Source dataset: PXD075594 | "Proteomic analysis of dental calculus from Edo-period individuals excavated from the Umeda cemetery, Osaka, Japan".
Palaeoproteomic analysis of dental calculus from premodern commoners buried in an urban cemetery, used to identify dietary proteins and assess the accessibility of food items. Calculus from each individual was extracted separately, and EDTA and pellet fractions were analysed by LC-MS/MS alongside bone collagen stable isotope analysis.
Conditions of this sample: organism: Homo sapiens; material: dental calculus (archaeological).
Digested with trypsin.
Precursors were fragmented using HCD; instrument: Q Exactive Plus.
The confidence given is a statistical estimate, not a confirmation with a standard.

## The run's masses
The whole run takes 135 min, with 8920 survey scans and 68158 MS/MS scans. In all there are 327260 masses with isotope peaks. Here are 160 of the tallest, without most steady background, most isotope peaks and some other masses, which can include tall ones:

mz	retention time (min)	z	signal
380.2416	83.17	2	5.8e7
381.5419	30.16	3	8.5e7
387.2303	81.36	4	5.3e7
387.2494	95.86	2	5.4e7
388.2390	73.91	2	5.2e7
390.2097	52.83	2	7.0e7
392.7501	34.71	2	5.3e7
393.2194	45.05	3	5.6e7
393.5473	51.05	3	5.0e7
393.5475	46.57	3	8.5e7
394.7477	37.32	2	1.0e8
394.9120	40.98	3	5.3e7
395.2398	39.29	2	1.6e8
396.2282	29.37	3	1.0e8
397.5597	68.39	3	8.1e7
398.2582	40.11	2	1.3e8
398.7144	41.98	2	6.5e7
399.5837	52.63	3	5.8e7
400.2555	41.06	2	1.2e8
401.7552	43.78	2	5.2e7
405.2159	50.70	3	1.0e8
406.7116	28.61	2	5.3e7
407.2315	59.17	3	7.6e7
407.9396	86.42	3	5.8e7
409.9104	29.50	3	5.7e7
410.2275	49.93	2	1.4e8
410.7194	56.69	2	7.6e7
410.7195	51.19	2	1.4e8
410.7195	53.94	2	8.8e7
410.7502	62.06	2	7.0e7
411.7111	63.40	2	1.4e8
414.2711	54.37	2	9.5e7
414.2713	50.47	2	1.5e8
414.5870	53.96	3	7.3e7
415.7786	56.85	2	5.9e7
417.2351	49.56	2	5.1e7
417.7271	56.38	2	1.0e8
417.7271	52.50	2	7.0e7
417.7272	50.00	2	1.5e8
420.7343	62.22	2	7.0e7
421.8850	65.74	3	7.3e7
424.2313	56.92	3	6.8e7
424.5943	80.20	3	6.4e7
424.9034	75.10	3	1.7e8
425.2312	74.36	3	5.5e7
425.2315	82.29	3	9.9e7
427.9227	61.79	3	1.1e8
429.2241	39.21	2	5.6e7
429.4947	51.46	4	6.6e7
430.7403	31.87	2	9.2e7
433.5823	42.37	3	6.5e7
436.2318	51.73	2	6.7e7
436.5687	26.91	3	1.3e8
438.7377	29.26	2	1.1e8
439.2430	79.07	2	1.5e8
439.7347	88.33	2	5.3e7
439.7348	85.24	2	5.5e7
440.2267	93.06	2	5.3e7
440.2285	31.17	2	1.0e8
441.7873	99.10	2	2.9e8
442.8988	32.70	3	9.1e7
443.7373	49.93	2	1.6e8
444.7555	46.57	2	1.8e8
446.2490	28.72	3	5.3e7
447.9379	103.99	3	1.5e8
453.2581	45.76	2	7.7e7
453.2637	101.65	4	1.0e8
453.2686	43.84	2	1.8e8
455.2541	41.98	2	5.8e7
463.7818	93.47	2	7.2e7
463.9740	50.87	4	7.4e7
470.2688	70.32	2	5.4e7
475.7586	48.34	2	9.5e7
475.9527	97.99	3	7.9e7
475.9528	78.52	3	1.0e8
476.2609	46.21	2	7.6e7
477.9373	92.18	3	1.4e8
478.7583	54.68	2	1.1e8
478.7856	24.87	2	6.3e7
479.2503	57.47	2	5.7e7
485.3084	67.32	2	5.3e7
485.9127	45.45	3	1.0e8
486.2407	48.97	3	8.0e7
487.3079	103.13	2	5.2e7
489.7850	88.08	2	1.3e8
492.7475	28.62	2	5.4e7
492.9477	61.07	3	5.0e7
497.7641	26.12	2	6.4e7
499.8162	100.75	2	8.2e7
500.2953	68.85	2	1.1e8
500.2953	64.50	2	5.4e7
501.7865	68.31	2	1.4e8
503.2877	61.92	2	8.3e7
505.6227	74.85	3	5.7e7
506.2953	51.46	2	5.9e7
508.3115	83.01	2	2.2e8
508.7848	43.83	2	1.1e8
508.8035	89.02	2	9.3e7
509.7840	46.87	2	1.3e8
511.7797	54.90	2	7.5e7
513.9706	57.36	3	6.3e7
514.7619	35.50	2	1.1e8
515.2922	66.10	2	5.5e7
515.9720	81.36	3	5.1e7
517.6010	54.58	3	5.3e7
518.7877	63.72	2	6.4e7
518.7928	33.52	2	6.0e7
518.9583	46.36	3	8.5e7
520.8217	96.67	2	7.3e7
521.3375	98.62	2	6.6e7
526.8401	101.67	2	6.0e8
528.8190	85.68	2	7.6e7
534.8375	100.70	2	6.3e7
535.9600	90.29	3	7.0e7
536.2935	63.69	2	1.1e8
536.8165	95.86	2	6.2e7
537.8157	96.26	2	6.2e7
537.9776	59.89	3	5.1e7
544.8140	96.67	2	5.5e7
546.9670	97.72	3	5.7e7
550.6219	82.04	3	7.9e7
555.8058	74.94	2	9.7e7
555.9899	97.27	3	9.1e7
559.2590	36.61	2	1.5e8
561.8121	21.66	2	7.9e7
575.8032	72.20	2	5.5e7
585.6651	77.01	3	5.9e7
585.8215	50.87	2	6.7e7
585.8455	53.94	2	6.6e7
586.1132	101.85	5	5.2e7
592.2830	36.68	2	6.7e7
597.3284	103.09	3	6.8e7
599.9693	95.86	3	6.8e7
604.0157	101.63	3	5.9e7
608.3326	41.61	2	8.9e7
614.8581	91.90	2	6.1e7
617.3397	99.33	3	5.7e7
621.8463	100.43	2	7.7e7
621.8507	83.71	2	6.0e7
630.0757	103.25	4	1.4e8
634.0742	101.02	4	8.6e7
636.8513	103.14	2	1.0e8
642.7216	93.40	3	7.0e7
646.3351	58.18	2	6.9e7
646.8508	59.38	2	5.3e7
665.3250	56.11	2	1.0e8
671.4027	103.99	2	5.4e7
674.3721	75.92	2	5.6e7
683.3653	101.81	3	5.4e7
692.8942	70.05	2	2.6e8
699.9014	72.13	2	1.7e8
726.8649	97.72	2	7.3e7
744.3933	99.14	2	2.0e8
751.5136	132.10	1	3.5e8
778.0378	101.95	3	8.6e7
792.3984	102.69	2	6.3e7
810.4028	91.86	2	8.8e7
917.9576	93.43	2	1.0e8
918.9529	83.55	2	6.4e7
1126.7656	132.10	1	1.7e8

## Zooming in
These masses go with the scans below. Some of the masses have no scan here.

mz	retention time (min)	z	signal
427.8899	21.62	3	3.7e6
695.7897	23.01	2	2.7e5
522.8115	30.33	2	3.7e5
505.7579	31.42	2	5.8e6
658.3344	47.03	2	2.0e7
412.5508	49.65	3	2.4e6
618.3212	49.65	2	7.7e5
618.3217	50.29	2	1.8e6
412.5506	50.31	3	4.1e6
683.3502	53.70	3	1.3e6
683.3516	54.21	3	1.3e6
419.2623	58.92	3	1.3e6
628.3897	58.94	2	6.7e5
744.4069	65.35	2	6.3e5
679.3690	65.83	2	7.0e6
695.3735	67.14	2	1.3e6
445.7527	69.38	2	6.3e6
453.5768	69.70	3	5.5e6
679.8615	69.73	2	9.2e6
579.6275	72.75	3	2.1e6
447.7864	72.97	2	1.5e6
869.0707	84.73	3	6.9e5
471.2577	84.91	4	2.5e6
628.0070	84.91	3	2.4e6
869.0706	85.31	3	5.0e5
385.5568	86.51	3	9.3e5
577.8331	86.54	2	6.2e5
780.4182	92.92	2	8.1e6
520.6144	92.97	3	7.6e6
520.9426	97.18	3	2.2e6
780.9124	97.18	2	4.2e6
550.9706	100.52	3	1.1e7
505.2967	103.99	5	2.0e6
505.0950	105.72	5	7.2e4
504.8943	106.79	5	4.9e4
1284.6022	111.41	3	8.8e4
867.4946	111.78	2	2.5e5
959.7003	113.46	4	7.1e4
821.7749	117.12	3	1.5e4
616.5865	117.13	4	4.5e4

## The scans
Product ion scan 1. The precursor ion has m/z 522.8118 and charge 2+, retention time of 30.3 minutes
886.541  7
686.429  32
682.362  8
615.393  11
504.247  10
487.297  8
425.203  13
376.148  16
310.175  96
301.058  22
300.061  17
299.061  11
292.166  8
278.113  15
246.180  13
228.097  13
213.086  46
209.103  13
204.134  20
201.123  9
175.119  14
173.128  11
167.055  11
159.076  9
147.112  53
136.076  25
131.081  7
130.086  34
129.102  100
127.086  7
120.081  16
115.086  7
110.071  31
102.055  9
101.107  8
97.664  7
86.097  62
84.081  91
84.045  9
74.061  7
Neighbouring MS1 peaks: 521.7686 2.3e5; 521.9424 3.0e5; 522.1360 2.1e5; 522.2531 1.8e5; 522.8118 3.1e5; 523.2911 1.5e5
Matched peaks: y1 at 147.112, y5 at 615.393, y6 at 686.429, y8 at 886.541, y9++ at 487.297, b2 at 159.076, y1-H2O at 129.102, y1-NH3 at 130.086, b3-H2O at 228.097, a2 at 131.081, Imm-K-NH3 at 84.081, Imm-L/I at 86.097, Imm-K at 101.107
Top candidate: ASSIANVVRK
Probability: 90%

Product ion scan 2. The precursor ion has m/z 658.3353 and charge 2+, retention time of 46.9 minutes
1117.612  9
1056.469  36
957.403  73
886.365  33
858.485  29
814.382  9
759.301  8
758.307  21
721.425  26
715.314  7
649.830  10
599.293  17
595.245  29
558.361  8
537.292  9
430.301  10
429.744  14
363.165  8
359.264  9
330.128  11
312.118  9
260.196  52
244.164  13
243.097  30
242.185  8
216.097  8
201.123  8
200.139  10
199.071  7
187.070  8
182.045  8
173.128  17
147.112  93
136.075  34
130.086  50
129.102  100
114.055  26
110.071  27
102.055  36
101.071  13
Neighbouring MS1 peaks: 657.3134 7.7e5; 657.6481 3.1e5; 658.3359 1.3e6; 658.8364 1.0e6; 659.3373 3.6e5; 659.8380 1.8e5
Matched peaks: y1 at 147.112, y2 at 260.196, y3 at 359.264, y4 at 430.301, y5 at 558.361, y6 at 721.425, y7 at 858.485, y7++ at 429.744, y9++ at 537.292, b1 at 114.055, b2 at 243.097, b3 at 330.128, b5 at 595.245, b6 at 758.307, b7 at 886.365, b8 at 957.403, b9 at 1056.469, y1-H2O at 129.102, y1-NH3 at 130.086, y2-H2O at 242.185, b3-H2O at 312.118, int(SQ) at 216.097, int(YQA) at 363.165, Imm-Q at 101.071, Imm-E at 102.055, Imm-H at 110.071, Imm-Y at 136.075
Top candidate: (ac)-AESQHYQAVIK
Probability: 99%

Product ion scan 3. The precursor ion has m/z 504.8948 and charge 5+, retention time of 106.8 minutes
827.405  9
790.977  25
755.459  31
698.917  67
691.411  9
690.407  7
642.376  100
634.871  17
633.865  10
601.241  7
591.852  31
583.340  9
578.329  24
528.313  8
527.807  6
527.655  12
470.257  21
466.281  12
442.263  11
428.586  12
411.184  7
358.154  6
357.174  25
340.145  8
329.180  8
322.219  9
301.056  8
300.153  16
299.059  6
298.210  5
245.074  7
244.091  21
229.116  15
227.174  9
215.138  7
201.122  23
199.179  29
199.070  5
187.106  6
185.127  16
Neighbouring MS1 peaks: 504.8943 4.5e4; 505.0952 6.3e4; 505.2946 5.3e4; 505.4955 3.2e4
Matched peaks: y5++ at 322.219, y10++ at 591.852, y11++ at 642.376, y11+++ at 428.586, y12++ at 698.917, y12+++ at 466.281, y13++ at 755.459, y14++ at 790.977, y14+++ at 527.655, b2 at 227.174, b5 at 470.257, b6 at 583.340, b8 at 827.405, y2-NH3 at 201.122, y11-NH3++ at 633.865, y12-NH3++ at 690.407, a2 at 199.179, a5 at 442.263, int(AL) at 185.127, int(IT) at 215.138, int(IN(deam)) at 229.116, int(N(deam)GA) at 244.091, int(ED) at 245.074, int(LAL) at 298.210, int(DLA) at 300.153, int(IN(deam)GA) at 357.174
Top candidate: LIN(deam)GALEDLALITGQKPELRRAK
Probability: 85%

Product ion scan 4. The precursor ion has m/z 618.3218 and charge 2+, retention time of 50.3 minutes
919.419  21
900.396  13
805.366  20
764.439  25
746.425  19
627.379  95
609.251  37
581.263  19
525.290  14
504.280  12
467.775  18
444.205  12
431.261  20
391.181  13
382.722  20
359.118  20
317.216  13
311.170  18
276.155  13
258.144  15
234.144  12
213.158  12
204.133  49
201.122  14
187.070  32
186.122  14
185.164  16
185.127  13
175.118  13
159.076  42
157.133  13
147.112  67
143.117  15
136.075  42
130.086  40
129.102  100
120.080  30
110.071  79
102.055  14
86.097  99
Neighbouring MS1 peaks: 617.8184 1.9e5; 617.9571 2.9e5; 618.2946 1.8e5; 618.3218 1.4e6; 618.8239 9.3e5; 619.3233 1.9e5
Matched peaks: y1 at 147.112, y2 at 204.133, y3 at 317.216, y4 at 431.261, y6 at 627.379, y7 at 764.439, y7++ at 382.722, y9++ at 467.775, y10++ at 525.290, b2 at 187.070, b4 at 359.118, b6 at 609.251, b9 at 919.419, y1-H2O at 129.102, y1-NH3 at 130.086, y2-H2O at 186.122, a2 at 159.076, a6 at 581.263, int(PVN) at 311.170, Imm-L/I at 86.097, Imm-H at 110.071
Top candidate: DADGLHPVNLGK
Probability: 99%

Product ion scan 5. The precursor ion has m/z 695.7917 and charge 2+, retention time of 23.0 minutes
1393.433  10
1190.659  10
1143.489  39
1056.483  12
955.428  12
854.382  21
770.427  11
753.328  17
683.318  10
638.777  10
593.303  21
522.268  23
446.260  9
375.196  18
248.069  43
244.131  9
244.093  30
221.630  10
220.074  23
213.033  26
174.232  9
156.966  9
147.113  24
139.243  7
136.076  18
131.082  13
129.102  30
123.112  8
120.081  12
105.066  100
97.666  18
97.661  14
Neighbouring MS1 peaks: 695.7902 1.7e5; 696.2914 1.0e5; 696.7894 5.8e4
Matched peaks: y1 at 147.113, y3 at 375.196, y4 at 522.268, y5 at 593.303, y6 at 753.328, y7 at 854.382, y8 at 955.428, y9 at 1056.483, y10 at 1143.489, b2 at 248.069, y1-H2O at 129.102, y2-NH3 at 244.131, a2 at 220.074, Imm-F at 120.081
Top candidate: SC(cam)STTTC(cam)AFNNK
Probability: 99%

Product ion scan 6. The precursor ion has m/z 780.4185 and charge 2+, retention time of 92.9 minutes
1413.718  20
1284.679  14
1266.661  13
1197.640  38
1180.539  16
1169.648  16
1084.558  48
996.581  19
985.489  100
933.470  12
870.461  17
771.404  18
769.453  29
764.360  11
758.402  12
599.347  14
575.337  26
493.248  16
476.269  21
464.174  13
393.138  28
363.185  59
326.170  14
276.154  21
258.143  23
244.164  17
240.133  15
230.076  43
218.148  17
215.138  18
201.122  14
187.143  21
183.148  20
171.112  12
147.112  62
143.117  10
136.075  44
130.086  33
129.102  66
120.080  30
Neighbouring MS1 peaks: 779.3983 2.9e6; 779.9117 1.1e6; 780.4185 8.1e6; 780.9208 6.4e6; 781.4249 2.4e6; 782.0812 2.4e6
Matched peaks: y1 at 147.112, y2 at 276.154, y3 at 363.185, y4 at 476.269, y5 at 575.337, b2 at 215.138, b7 at 870.461, b8 at 985.489, b8++ at 493.248, b9 at 1084.558, b10 at 1197.640, b11 at 1284.679, b12 at 1413.718, y1-H2O at 129.102, y1-NH3 at 130.086, y2-H2O at 258.143, b3-NH3 at 326.170, b11-H2O at 1266.661, a2 at 187.143, a10 at 1169.648, prec-H2O++ at 771.404, int(LS) at 201.122
Top candidate: TIQREIEDVLSEK
Probability: 99%

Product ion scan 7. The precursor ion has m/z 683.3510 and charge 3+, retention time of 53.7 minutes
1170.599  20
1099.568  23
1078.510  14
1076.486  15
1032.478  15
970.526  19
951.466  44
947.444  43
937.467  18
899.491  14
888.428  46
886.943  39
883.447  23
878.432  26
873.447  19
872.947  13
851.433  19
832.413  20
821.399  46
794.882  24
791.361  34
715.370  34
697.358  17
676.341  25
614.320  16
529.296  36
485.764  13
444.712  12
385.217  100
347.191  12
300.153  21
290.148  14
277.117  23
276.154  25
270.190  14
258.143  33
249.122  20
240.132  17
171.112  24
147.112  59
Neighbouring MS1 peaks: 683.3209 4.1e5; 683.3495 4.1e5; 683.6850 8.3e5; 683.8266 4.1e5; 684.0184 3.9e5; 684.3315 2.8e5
Matched peaks: y1 at 147.112, y2 at 276.154, y3 at 347.191, y8 at 899.491, y9 at 970.526, y9++ at 485.764, y10 at 1099.568, y11 at 1170.599, y16++ at 832.413, b2 at 270.190, b3 at 385.217, b6 at 614.320, b7 at 715.370, b8 at 878.432, b10 at 1078.510, b15++ at 794.882, b16++ at 851.433, b17++ at 886.943, b18++ at 951.466, y2-H2O at 258.143, y18-H2O++ at 937.467, b7-H2O at 697.358
Top candidate: RLDSAATYAEAGRPELAEK
Probability: 99%

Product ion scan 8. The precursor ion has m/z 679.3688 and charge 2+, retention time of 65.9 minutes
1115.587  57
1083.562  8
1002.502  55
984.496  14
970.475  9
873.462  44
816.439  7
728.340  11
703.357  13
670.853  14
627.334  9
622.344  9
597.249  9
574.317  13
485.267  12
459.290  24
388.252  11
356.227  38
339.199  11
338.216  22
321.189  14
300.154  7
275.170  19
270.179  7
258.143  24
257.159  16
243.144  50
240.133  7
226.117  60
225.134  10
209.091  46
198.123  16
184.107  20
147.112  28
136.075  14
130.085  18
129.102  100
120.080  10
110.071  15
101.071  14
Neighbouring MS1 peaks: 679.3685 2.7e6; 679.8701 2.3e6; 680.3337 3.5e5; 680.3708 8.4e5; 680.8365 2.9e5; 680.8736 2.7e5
Matched peaks: y1 at 147.112, y2 at 275.170, y3 at 388.252, y4 at 459.290, y5 at 574.317, y6 at 703.357, y7 at 816.439, y8 at 873.462, y9 at 1002.502, y10 at 1115.587, y11++ at 622.344, b2 at 243.144, b3 at 356.227, b4 at 485.267, b9 at 970.475, b10 at 1083.562, y1-H2O at 129.102, y1-NH3 at 130.085, y2-H2O at 257.159, y2-NH3 at 258.143, y9-H2O at 984.496, b2-H2O at 225.134, b2-NH3 at 226.117, b3-H2O at 338.216, b3-NH3 at 339.199, prec-NH3++ at 670.853, int(LEG) at 300.154, Imm-Q at 101.071
Top candidate: NKLEGLEDALQK
Probability: 99%

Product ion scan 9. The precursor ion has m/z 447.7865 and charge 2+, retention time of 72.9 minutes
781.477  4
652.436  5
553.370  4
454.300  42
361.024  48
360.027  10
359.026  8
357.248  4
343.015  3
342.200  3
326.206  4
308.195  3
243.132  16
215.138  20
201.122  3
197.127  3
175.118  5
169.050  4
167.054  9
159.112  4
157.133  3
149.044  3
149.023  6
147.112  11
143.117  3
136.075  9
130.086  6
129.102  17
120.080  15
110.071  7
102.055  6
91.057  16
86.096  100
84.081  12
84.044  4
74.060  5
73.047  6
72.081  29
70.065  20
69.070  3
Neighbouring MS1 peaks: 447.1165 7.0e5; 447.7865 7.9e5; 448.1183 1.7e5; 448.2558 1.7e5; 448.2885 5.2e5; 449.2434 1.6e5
Matched peaks: y1 at 147.112, y3 at 357.248, y4 at 454.300, y5 at 553.370, y6 at 652.436, y7 at 781.477, b2 at 243.132, b3 at 342.200, y1-H2O at 129.102, y1-NH3 at 130.086, a2 at 215.138, int(VP) at 197.127, int(PPI) at 308.195, Imm-P at 70.065, Imm-V at 72.081, Imm-E-H2O at 84.044, Imm-K-NH3 at 84.081, Imm-L/I at 86.096, Imm-E at 102.055
Top candidate: IEVVPPIK
Probability: 99%

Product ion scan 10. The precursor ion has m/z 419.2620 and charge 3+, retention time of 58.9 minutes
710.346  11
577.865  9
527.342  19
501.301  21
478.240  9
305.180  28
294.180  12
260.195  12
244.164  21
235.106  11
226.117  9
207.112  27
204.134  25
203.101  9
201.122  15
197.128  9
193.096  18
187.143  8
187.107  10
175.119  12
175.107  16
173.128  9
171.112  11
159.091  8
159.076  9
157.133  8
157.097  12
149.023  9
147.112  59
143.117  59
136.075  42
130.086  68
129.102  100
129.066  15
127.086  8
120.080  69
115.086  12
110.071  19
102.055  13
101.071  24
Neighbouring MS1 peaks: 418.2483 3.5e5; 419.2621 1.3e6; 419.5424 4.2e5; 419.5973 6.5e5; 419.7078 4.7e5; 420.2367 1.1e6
Matched peaks: y1 at 147.112, y2 at 204.134, y3 at 305.180, y5 at 501.301, y10++ at 527.342, y11++ at 577.865, b2 at 203.101, y1-H2O at 129.102, y1-NH3 at 130.086, y2-NH3 at 187.107, a2 at 175.107
Top candidate: TTAVRIIPVTGK
Probability: 99%

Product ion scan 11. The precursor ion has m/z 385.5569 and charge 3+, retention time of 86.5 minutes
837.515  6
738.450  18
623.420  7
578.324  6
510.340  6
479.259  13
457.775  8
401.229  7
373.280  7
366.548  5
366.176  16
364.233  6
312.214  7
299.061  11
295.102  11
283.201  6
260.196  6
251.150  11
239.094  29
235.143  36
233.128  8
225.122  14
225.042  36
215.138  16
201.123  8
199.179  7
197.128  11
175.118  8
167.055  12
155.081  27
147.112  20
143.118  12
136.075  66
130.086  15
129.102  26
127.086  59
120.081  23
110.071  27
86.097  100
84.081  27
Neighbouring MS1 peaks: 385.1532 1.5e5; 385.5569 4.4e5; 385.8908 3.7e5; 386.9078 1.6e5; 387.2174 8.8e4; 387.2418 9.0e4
Matched peaks: y1 at 147.112, y2 at 260.196, y3 at 373.280, y4 at 510.340, y5 at 623.420, y5++ at 312.214, y6 at 738.450, y7 at 837.515, y9+++ at 366.548, b2 at 155.081, y1-H2O at 129.102, y1-NH3 at 130.086, a2 at 127.086, int(LH) at 251.150, int(LHL) at 364.233, int(DLH) at 366.176, int(DLHL) at 479.259, Imm-K-NH3 at 84.081, Imm-L/I at 86.097, Imm-H at 110.071, Imm-Y at 136.075
Top candidate: GPYVDLHLLK
Probability: 99%

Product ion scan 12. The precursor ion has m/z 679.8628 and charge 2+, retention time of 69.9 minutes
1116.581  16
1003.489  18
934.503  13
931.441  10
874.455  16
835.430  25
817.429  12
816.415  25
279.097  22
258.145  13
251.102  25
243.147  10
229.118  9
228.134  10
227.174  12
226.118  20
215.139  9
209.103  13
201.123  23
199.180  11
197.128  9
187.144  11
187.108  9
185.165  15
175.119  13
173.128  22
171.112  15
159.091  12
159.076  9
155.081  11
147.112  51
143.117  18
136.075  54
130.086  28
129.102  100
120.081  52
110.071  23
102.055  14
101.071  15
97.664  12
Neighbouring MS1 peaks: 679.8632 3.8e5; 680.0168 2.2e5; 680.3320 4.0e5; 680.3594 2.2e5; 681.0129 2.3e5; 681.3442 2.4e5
Against scan 8, the neutral mass is about 0.99 Da heavier. The peaks in common include that scan's b2 and y1. Shifted by that mass: that scan's y7 to 817.429, y8 to 874.455, y9 to 1003.489, y10 to 1116.581.
Matched peaks: y1 at 147.112, y7 at 817.429, y8 at 874.455, y9 at 1003.489, y10 at 1116.581, b2 at 243.147, y1-H2O at 129.102, y1-NH3 at 130.086, y2-H2O at 258.145, b2-NH3 at 226.118, Imm-E at 102.055
Top candidate: NKLEGLEDALQ(deam)K
Probability: 85%

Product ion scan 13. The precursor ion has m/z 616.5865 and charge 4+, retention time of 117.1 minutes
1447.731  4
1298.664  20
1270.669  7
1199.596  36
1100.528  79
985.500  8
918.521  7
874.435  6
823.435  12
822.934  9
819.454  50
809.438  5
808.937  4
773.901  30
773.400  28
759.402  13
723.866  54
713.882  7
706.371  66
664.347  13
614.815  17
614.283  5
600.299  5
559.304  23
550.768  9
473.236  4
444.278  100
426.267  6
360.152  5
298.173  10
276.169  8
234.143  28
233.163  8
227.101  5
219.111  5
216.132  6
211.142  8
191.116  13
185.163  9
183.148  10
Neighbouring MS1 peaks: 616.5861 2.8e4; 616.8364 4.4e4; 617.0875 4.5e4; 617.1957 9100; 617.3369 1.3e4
Matched peaks: y2 at 234.143, y4 at 444.278, y5 at 559.304, y6 at 706.371, y7 at 819.454, y8 at 918.521, b2 at 219.111, b12++ at 723.866, b13++ at 773.400, b14++ at 822.934, y2-H2O at 216.132, y4-H2O at 426.267, a2 at 191.116, int(PL-CO) at 183.148, int(PL) at 211.142, int(PE) at 227.101, int(FK) at 276.169, int(PLS) at 298.173, int(FDP) at 360.152, int(IFDP) at 473.236, b13++ isotope at 773.901, b14++ isotope at 823.435
Top candidate: AFKPEFINRLDDVVIFDPLSK
Probability: 90%

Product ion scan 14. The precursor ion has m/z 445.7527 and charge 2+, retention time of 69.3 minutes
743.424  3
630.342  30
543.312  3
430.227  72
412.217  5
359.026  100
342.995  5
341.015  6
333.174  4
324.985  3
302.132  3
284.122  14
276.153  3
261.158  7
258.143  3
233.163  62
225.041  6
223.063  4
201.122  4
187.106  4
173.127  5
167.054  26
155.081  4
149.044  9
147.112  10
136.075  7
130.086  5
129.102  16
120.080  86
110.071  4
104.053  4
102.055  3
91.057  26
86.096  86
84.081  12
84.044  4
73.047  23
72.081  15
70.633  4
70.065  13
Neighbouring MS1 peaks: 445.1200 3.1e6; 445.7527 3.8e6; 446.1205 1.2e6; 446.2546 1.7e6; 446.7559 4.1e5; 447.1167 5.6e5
Matched peaks: y1 at 147.112, y2 at 276.153, y3 at 333.174, y4 at 430.227, y5 at 543.312, y6 at 630.342, y7 at 743.424, b2 at 261.158, y1-H2O at 129.102, y1-NH3 at 130.086, y2-H2O at 258.143, y4-H2O at 412.217, a2 at 233.163, int(PG) at 155.081, int(IS-CO) at 173.127, int(IS) at 201.122, int(PGE) at 284.122, Imm-P at 70.065, Imm-E-H2O at 84.044, Imm-K-NH3 at 84.081, Imm-L/I at 86.096, Imm-E at 102.055, Imm-F at 120.080
Top candidate: FISLPGEK
Probability: 98%

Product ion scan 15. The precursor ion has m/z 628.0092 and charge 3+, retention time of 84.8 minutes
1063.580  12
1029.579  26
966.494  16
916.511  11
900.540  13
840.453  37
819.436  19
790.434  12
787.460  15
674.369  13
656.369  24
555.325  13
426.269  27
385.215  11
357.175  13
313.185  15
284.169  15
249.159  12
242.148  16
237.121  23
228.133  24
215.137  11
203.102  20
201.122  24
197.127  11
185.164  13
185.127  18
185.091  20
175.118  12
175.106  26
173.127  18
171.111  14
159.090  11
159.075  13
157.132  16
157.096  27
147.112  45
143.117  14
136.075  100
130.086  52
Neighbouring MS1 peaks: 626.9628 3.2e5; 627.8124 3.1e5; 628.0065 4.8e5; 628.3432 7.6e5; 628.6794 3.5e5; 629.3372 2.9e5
Matched peaks: y1 at 147.112, y2 at 284.169, y3 at 385.215, y5 at 555.325, y6 at 656.369, y7 at 819.436, y8 at 966.494, y14++ at 840.453, b2 at 203.102, b8 at 916.511, b9 at 1063.580, y1-NH3 at 130.086, b2-H2O at 185.091, a2 at 175.106, int(GL-CO) at 143.117, int(TG) at 159.075, int(GL) at 171.111, int(LT-H2O) at 197.127, int(LT) at 215.137, Imm-Y at 136.075
Top candidate: TTTTERILFYTGLTHK
Probability: 99%

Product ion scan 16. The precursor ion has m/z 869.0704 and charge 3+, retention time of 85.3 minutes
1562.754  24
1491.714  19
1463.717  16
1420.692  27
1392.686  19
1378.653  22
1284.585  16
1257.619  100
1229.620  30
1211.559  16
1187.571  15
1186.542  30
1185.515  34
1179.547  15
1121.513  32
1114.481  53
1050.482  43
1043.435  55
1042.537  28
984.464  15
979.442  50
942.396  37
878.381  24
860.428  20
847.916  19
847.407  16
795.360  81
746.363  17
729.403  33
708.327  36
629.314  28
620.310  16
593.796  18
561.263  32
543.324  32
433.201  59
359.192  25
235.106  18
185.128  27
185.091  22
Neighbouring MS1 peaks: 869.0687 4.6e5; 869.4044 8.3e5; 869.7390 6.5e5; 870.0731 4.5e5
Matched peaks: y3 at 433.201, y4 at 561.263, y5 at 708.327, y6 at 795.360, y7 at 942.396, y8 at 1043.435, y9 at 1114.481, y10 at 1185.515, b2 at 185.128, b5 at 543.324, b6 at 729.403, b9 at 1042.537, b11++ at 593.796, b12 at 1257.619, b12++ at 629.314, b13 at 1420.692, b14 at 1491.714, b14++ at 746.363, b15 at 1562.754, y8-CH4SO at 979.442, y9-CH4SO at 1050.482, y10-CH4SO at 1121.513, y11-CH4SO at 1284.585, b12-H2O++ at 620.310, a12 at 1229.620, a13 at 1392.686, a14 at 1463.717, int(PS) at 185.091, int(AY) at 235.106
Top candidate: AITTRWPSESGAYAATM(ox)SFQREE
Probability: 99%

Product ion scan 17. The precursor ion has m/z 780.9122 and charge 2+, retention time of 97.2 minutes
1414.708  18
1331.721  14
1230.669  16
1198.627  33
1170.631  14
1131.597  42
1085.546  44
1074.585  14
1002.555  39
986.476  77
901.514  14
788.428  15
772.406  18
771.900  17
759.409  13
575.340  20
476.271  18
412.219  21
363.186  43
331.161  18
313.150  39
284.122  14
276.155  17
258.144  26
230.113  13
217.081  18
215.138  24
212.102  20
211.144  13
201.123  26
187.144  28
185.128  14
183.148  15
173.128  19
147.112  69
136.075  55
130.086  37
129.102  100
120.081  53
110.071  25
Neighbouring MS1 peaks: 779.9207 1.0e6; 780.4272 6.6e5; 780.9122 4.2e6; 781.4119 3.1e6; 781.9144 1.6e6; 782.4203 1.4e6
Compared with scan 6, this peptide measures about 0.99 Da heavier. The peaks in common include that scan's b2, y1, y2, y3, y4 and y5. Moved by the same mass: that scan's b8 to 986.476, b9 to 1085.546, b10 to 1198.627, b12 to 1414.708.
Matched peaks: y1 at 147.112, y2 at 276.155, y3 at 363.186, y4 at 476.271, y5 at 575.340, b2 at 215.138, b8 at 986.476, b9 at 1085.546, b10 at 1198.627, b12 at 1414.708, y1-H2O at 129.102, y1-NH3 at 130.086, y2-H2O at 258.144, a2 at 187.144, a10 at 1170.631, prec-H2O++ at 771.900, int(LS-CO) at 173.128, int(LS) at 201.123, int(SE) at 217.081, prec-H2O++ isotope at 772.406
Top candidate: TIQ(deam)REIEDVLSEK
Probability: 90%

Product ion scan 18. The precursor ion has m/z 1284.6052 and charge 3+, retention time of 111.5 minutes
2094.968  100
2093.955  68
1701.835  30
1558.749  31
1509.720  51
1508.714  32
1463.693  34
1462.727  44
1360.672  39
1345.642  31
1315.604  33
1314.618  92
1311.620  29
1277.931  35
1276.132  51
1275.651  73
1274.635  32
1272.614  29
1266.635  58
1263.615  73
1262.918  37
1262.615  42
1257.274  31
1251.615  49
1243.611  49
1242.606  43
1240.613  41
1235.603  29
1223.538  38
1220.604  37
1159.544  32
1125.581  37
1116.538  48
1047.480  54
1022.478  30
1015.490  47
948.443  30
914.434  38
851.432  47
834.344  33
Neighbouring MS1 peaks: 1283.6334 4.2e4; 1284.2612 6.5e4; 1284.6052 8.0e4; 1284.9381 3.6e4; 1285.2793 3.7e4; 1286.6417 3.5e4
Matched peaks: y8 at 914.434, y9 at 1015.490, y11 at 1242.606, y19 at 2093.955, y19++ at 1047.480, y27++ at 1508.714, b7 at 834.344, b10 at 1223.538, b10-CH4SO at 1159.544, prec-H2O+++ at 1277.931, y11 isotope at 1243.611, y19 isotope at 2094.968
Top candidate: EM(ox)GYTHVEFLPVAEHPFGGSWGYQVTGYYSPTAR as its M+2 isotope
Probability: 55%

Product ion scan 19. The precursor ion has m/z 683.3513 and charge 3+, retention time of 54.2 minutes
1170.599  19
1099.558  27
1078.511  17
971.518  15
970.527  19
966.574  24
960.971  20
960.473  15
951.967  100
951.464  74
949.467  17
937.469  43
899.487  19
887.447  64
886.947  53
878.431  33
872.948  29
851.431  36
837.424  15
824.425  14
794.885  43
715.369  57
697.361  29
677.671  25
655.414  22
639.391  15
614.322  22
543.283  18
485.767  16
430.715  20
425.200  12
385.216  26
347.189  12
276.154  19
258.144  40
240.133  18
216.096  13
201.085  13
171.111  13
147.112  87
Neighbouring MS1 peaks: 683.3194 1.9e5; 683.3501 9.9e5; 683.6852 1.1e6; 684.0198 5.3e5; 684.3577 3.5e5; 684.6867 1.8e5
Same precursor as scan 7. Shared peaks include scan 7's y1, y2, y3, y8, y9, y9++, y10 and y11.
Matched peaks: y1 at 147.112, y2 at 276.154, y3 at 347.189, y8 at 899.487, y9 at 970.527, y9++ at 485.767, y10 at 1099.558, y11 at 1170.599, b3 at 385.216, b5 at 543.283, b6 at 614.322, b7 at 715.369, b8 at 878.431, b9 at 949.467, b10 at 1078.511, b15++ at 794.885, b16++ at 851.431, b17++ at 886.947, b18++ at 951.464, y2-H2O at 258.144, y18-H2O++ at 937.469, b7-H2O at 697.361, b8-H2O++ at 430.715, prec-NH3+++ at 677.671, int(AE) at 201.085, b17++ isotope at 887.447, b18++ isotope at 951.967
Top candidate: RLDSAATYAEAGRPELAEK
Probability: 99%

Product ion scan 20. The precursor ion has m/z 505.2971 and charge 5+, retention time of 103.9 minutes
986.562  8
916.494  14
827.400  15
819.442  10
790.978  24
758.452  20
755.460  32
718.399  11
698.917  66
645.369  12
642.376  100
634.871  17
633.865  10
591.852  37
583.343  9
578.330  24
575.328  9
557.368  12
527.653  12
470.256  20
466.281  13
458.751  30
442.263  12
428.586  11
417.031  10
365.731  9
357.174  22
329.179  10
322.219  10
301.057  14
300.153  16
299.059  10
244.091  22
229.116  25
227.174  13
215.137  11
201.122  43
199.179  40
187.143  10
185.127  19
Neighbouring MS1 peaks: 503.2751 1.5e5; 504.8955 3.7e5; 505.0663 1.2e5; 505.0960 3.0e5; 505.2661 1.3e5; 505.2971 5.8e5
Matched peaks: y5++ at 322.219, y10++ at 591.852, y11++ at 642.376, y11+++ at 428.586, y12++ at 698.917, y12+++ at 466.281, y13++ at 755.460, y14++ at 790.978, y14+++ at 527.653, b2 at 227.174, b5 at 470.256, b6 at 583.343, b8 at 827.400, y2-NH3 at 201.122, y11-NH3++ at 633.865, a2 at 199.179, a5 at 442.263, int(AL) at 185.127, int(IT-CO) at 187.143, int(IT) at 215.137, int(IN(deam)) at 229.116, int(N(deam)GA) at 244.091, int(DLA) at 300.153, int(IN(deam)GA) at 357.174
Top candidate: LIN(deam)GALEDLALITGQKPELRRAK as its M+2 isotope
Probability: 90%

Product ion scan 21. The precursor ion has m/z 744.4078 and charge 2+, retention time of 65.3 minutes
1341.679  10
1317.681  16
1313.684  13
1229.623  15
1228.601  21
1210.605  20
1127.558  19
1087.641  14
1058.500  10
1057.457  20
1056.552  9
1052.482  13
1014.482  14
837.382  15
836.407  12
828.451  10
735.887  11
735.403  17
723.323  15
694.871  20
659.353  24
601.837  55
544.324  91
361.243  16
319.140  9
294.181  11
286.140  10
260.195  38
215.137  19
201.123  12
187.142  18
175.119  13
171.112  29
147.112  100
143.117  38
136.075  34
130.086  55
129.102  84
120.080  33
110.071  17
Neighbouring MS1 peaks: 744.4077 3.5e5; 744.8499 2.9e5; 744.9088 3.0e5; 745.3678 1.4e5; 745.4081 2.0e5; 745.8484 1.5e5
Matched peaks: y1 at 147.112, y2 at 260.195, y3 at 361.243, y10 at 1087.641, y10++ at 544.324, y11++ at 601.837, y12 at 1317.681, y12++ at 659.353, y13++ at 694.871, b2 at 171.112, b3 at 286.140, b10 at 1014.482, b11 at 1127.558, b12 at 1228.601, b13 at 1341.679, y1-H2O at 129.102, y1-NH3 at 130.086, b12-H2O at 1210.605, a2 at 143.117, prec-H2O++ at 735.403, prec-NH3++ at 735.887, int(LT-CO) at 187.142, int(LT) at 215.137
Top candidate: VADN(deam)SGAREILTIK
Probability: 99%

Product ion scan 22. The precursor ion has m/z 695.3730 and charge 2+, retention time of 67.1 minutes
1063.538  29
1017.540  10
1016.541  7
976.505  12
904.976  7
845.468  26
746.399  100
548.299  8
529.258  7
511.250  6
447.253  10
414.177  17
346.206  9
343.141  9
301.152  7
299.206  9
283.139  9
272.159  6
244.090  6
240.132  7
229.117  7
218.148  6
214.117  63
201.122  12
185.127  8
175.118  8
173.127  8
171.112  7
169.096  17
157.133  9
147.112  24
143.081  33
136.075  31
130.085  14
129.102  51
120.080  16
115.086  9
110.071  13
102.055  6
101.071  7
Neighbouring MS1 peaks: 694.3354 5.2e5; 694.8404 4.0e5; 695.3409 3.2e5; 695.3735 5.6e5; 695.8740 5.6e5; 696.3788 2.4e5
Matched peaks: y1 at 147.112, y2 at 218.148, y4 at 346.206, y5 at 447.253, y6 at 548.299, y8 at 746.399, y9 at 845.468, y10 at 976.505, y11 at 1063.538, b2 at 143.081, b3 at 214.117, y1-H2O at 129.102, y1-NH3 at 130.085, y2-NH3 at 201.122, y3-NH3 at 272.159, a2 at 115.086, int(AL-CO) at 157.133, int(AL) at 185.127, int(PTTTGA) at 529.258
Top candidate: AAALSMVPTTTGAAK
Probability: 99%

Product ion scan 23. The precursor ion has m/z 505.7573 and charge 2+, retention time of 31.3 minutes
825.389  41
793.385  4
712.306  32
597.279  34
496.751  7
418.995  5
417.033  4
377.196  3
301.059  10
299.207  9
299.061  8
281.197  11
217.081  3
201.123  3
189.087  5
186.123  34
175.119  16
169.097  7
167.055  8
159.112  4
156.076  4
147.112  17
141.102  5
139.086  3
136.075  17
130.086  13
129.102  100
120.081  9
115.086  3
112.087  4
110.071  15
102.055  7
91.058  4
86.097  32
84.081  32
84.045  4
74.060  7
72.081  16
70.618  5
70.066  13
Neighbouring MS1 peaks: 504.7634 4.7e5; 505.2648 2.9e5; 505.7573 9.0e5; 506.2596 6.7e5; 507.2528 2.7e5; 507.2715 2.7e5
Matched peaks: y1 at 175.119, y3 at 377.196, y5 at 597.279, y6 at 712.306, y7 at 825.389, b2 at 186.123, b3 at 299.207, b2-NH3 at 169.097, b3-H2O at 281.197, prec-H2O++ at 496.751, Imm-K-NH3 at 84.081, Imm-L/I at 86.097, Imm-R-NH3 at 112.087, Imm-Y at 136.075
Top candidate: GKLDGYAMR
Probability: 99%

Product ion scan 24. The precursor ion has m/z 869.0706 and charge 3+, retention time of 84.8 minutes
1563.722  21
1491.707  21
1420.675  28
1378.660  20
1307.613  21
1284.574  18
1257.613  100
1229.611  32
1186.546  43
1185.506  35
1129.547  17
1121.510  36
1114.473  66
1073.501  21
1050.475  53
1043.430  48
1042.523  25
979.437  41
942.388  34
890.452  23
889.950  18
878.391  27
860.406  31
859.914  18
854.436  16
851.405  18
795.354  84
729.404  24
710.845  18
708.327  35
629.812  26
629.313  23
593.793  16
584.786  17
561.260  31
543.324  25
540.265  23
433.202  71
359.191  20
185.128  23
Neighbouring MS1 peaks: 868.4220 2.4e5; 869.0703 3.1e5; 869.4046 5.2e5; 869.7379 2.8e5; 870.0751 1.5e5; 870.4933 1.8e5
The same precursor as scan 16. Recurring here: scan 16's y3, y4, y5, y6, y7, y8, y9 and y10.
Matched peaks: y3 at 433.202, y4 at 561.260, y5 at 708.327, y6 at 795.354, y7 at 942.388, y8 at 1043.430, y9 at 1114.473, y10 at 1185.506, b2 at 185.128, b5 at 543.324, b6 at 729.404, b9 at 1042.523, b10 at 1129.547, b11++ at 593.793, b12 at 1257.613, b12++ at 629.313, b13 at 1420.675, b13++ at 710.845, b14 at 1491.707, y7-CH4SO at 878.391, y8-CH4SO at 979.437, y9-CH4SO at 1050.475, y10-CH4SO at 1121.510, y11-CH4SO at 1284.574, b11-H2O++ at 584.786, a12 at 1229.611, b12++ isotope at 629.812
Top candidate: AITTRWPSESGAYAATM(ox)SFQREE
Probability: 99%

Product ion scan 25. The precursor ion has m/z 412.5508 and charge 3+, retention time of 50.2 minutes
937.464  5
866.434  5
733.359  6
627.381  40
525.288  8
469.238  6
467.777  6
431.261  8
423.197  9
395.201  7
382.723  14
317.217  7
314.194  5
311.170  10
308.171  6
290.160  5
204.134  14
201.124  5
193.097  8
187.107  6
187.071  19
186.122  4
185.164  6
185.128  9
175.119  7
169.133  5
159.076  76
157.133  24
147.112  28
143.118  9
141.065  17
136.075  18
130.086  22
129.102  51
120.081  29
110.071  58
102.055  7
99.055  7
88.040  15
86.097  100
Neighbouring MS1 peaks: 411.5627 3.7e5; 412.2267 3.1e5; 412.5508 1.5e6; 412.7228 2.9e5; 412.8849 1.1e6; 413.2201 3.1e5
The same neutral mass as scan 4, in a different charge state and at about the same time. Recurring here: that scan's y1, y2, y3, y4, y6, y7++, y9++ and y10++.
Matched peaks: y1 at 147.112, y2 at 204.134, y3 at 317.217, y4 at 431.261, y6 at 627.381, y6++ at 314.194, y7++ at 382.723, y9++ at 467.777, y10++ at 525.288, b2 at 187.071, y1-H2O at 129.102, y1-NH3 at 130.086, y2-H2O at 186.122, y2-NH3 at 187.107, a1 at 88.040, a2 at 159.076, int(GLH) at 308.171, int(PVN) at 311.170, int(DGLH) at 423.197, Imm-L/I at 86.097, Imm-H at 110.071
Top candidate: DADGLHPVNLGK
Probability: 99%

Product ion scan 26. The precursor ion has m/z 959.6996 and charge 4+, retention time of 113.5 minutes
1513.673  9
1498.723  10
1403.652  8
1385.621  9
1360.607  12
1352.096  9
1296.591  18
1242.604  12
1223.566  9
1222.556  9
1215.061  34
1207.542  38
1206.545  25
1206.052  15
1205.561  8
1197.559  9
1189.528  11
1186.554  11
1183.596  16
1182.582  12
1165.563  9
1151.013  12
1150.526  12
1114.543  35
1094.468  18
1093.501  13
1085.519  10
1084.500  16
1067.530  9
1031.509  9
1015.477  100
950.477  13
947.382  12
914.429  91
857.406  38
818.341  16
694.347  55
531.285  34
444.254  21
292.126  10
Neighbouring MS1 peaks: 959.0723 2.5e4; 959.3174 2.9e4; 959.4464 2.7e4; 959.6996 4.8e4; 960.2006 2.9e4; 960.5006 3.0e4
Matched peaks: y4 at 444.254, y5 at 531.285, y6 at 694.347, y7 at 857.406, y8 at 914.429, y9 at 1015.477, y10 at 1114.543, y11 at 1242.604, b7 at 818.341, b8 at 947.382, b9 at 1094.468, b10 at 1207.542, b12 at 1403.652, b20++ at 1093.501, b21++ at 1186.554, b22++ at 1215.061, b23++ at 1296.591, b24++ at 1360.607, b10-H2O at 1189.528, b12-H2O at 1385.621, b20-H2O++ at 1084.500, b22-H2O++ at 1206.052, b24-NH3++ at 1352.096, int(YQ) at 292.126, b22-H2O++ isotope at 1206.545
Top candidate: EMGYTHVEFLPVAEHPFGGSWGYQVTGYYSPTAR as its M+2 isotope
Probability: 90%

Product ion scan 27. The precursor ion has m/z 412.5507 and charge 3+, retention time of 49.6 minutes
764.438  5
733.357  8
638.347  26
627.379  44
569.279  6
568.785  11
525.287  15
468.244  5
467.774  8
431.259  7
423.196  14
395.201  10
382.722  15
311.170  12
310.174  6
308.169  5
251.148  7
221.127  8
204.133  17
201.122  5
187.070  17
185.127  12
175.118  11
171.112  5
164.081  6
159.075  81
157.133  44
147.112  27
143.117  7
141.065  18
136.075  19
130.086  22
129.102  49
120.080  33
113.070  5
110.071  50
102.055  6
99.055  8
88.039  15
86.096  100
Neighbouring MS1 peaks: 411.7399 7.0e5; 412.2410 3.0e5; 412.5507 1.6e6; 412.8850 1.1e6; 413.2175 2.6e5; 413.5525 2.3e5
Same precursor as scan 25. Shared peaks include that scan's b2, y1, y2, y4, y6, y7++, y9++ and y10++.
Matched peaks: y1 at 147.112, y2 at 204.133, y4 at 431.259, y6 at 627.379, y7 at 764.438, y7++ at 382.722, y9++ at 467.774, y10++ at 525.287, b2 at 187.070, y1-H2O at 129.102, y1-NH3 at 130.086, a1 at 88.039, a2 at 159.075, int(GL-CO) at 143.117, int(GL) at 171.112, int(LH) at 251.148, int(GLH) at 308.169, int(PVN) at 311.170, int(DGLH) at 423.196, Imm-L/I at 86.096, Imm-H at 110.071
Top candidate: DADGLHPVNLGK
Probability: 99%

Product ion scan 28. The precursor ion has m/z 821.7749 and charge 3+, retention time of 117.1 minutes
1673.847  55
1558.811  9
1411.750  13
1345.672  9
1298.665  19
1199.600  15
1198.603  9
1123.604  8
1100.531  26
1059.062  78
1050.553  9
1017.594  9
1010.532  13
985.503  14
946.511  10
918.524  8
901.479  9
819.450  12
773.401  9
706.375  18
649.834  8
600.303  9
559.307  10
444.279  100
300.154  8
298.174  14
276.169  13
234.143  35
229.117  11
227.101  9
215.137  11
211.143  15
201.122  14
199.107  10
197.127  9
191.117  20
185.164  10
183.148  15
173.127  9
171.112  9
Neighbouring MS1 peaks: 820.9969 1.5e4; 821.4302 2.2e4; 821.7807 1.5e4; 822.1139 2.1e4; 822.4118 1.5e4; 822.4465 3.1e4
Same neutral mass as scan 13, in a different charge state and at about the same time. Shared peaks include that scan's b13++, y2, y4, y5, y6, y7 and y8.
Matched peaks: y2 at 234.143, y4 at 444.279, y5 at 559.307, y6 at 706.375, y7 at 819.450, y8 at 918.524, y9 at 1017.594, b13++ at 773.401, b17++ at 1010.532, b18++ at 1059.062, a2 at 191.117, int(LS-CO) at 173.127, int(PL-CO) at 183.148, int(PE-CO) at 199.107, int(LS) at 201.122, int(PL) at 211.143, int(PE) at 227.101, int(LD) at 229.117, int(FK) at 276.169, int(PLS) at 298.174
Top candidate: AFKPEFINRLDDVVIFDPLSK
Probability: 90%

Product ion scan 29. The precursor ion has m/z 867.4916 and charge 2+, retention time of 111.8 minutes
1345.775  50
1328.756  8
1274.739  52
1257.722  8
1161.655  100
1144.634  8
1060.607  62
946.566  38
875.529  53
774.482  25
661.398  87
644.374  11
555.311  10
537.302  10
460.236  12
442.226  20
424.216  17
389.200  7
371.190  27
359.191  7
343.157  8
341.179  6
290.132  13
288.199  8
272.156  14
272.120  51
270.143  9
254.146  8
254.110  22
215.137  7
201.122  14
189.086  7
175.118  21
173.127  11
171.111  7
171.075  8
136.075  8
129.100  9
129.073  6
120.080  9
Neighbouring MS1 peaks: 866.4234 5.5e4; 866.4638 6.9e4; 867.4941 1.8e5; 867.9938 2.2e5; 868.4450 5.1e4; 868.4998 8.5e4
Matched peaks: y1 at 175.118, y2 at 288.199, y5 at 661.398, y6 at 774.482, y7 at 875.529, y8 at 946.566, y9 at 1060.607, y10 at 1161.655, y11 at 1274.739, y12 at 1345.775, b2 at 189.086, b3 at 290.132, b4 at 389.200, b5 at 460.236, y5-NH3 at 644.374, y10-NH3 at 1144.634, y11-NH3 at 1257.722, y12-NH3 at 1328.756, b2-H2O at 171.075, b3-H2O at 272.120, b4-H2O at 371.190, b5-H2O at 442.226, b6-H2O at 555.311, int(VA) at 171.111, int(TV-CO) at 173.127, int(TV) at 201.122, int(LT) at 215.137, int(TVA-H2O) at 254.146, int(TVA) at 272.156, int(STVA) at 359.191, Imm-Y at 136.075
Top candidate: TSTVALTNATLPYLLR
Probability: 99%

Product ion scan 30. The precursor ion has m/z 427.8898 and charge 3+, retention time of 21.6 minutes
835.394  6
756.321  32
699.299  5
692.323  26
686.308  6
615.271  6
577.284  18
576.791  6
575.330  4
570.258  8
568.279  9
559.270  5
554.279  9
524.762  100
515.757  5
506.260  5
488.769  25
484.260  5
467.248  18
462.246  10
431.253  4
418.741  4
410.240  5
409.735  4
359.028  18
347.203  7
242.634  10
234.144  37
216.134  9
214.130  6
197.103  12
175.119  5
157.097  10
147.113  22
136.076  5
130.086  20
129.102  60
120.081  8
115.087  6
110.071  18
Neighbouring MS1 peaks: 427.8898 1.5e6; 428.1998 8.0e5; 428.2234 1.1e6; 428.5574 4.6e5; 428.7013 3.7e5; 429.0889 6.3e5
Matched peaks: y1 at 147.113, y2 at 234.144, b2 at 214.130, b4 at 462.246, b5 at 575.330, b7++ at 409.735, b8++ at 467.248, b9++ at 524.762, b10++ at 568.279, y1-H2O at 129.102, y1-NH3 at 130.086, y2-H2O at 216.134, b2-NH3 at 197.103, b9-H2O++ at 515.757, b10-H2O++ at 559.270, Imm-F at 120.081
Top candidate: GRFTISRDDSK
Probability: 50%
Also possible: GRFTLSRDDSK - 50%
Mass alone cannot separate the I and L versions.

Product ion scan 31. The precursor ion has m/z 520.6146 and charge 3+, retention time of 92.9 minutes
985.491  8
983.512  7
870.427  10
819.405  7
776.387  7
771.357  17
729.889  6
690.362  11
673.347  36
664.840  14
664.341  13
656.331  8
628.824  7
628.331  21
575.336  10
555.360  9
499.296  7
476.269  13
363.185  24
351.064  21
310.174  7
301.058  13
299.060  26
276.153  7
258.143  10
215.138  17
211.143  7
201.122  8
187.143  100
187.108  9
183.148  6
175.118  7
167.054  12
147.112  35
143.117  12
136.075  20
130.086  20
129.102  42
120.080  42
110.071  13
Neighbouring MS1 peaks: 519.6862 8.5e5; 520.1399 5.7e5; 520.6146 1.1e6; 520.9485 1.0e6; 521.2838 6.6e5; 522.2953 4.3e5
Same neutral mass as scan 6, at another charge and at about the same time. Recurring here: that scan's b2, b8, y1, y2, y3, y4 and y5.
Matched peaks: y1 at 147.112, y2 at 276.153, y3 at 363.185, y4 at 476.269, y5 at 575.336, y6 at 690.362, y7 at 819.405, y11++ at 673.347, y12++ at 729.889, b2 at 215.138, b4 at 499.296, b5 at 628.331, b8 at 985.491, y1-H2O at 129.102, y1-NH3 at 130.086, y2-H2O at 258.143, y11-H2O++ at 664.341, y11-NH3++ at 664.840, a2 at 187.143, int(LS) at 201.122
Top candidate: TIQREIEDVLSEK
Probability: 99%

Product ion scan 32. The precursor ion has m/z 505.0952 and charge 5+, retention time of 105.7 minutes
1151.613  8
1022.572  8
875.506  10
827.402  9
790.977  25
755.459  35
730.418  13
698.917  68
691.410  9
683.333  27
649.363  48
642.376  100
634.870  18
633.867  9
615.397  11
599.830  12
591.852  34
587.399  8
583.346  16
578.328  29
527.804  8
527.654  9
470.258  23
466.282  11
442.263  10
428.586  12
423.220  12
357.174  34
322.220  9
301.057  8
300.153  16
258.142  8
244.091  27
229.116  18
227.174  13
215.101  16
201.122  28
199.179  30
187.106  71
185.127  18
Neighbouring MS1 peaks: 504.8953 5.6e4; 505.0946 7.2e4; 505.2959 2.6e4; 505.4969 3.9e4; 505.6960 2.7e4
Matched peaks: y5++ at 322.220, y10++ at 591.852, y11++ at 642.376, y11+++ at 428.586, y12++ at 698.917, y12+++ at 466.282, y13++ at 755.459, y14++ at 790.977, y14+++ at 527.654, b2 at 227.174, b5 at 470.258, b6 at 583.346, b8 at 827.402, y2-NH3 at 201.122, y11-NH3++ at 633.867, a2 at 199.179, a5 at 442.263, int(AL) at 185.127, int(IN(deam)) at 229.116, int(N(deam)GA) at 244.091, int(DLA) at 300.153, int(IN(deam)GA) at 357.174
Top candidate: LIN(deam)GALEDLALITGQKPELRRAK as its M+1 isotope
Probability: 90%

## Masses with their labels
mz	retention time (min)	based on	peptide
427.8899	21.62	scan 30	GRFTISRDDSK (I or L uncertain)
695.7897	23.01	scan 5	SC(cam)STTTC(cam)AFNNK
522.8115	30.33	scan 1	ASSIANVVRK
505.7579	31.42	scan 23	GKLDGYAMR
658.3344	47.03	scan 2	(ac)-AESQHYQAVIK
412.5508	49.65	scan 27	DADGLHPVNLGK
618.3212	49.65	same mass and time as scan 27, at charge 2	DADGLHPVNLGK
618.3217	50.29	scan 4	DADGLHPVNLGK
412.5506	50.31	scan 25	DADGLHPVNLGK
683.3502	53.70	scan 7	RLDSAATYAEAGRPELAEK
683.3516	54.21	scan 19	RLDSAATYAEAGRPELAEK
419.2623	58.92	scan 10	TTAVRIIPVTGK
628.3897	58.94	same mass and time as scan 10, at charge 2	TTAVRIIPVTGK
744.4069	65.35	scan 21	VADN(deam)SGAREILTIK
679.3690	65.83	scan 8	NKLEGLEDALQK
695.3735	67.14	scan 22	AAALSMVPTTTGAAK
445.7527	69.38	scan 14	FISLPGEK
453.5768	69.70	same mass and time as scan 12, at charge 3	NKLEGLEDALQ(deam)K
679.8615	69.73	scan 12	NKLEGLEDALQ(deam)K
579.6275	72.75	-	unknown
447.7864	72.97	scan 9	IEVVPPIK
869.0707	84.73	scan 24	AITTRWPSESGAYAATM(ox)SFQREE
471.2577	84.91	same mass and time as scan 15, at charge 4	TTTTERILFYTGLTHK
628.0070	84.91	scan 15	TTTTERILFYTGLTHK
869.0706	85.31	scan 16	AITTRWPSESGAYAATM(ox)SFQREE
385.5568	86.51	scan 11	GPYVDLHLLK
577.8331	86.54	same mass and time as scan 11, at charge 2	GPYVDLHLLK
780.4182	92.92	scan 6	TIQREIEDVLSEK
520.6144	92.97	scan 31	TIQREIEDVLSEK
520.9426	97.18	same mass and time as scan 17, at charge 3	TIQ(deam)REIEDVLSEK
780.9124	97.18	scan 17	TIQ(deam)REIEDVLSEK
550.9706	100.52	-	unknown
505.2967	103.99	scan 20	LIN(deam)GALEDLALITGQKPELRRAK as its M+2 isotope
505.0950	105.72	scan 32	LIN(deam)GALEDLALITGQKPELRRAK as its M+1 isotope
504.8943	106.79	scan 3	LIN(deam)GALEDLALITGQKPELRRAK
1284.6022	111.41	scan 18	EM(ox)GYTHVEFLPVAEHPFGGSWGYQVTGYYSPTAR as its M+2 isotope (uncertain)
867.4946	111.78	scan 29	TSTVALTNATLPYLLR
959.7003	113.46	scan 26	EMGYTHVEFLPVAEHPFGGSWGYQVTGYYSPTAR as its M+2 isotope
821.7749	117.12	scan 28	AFKPEFINRLDDVVIFDPLSK
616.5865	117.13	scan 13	AFKPEFINRLDDVVIFDPLSK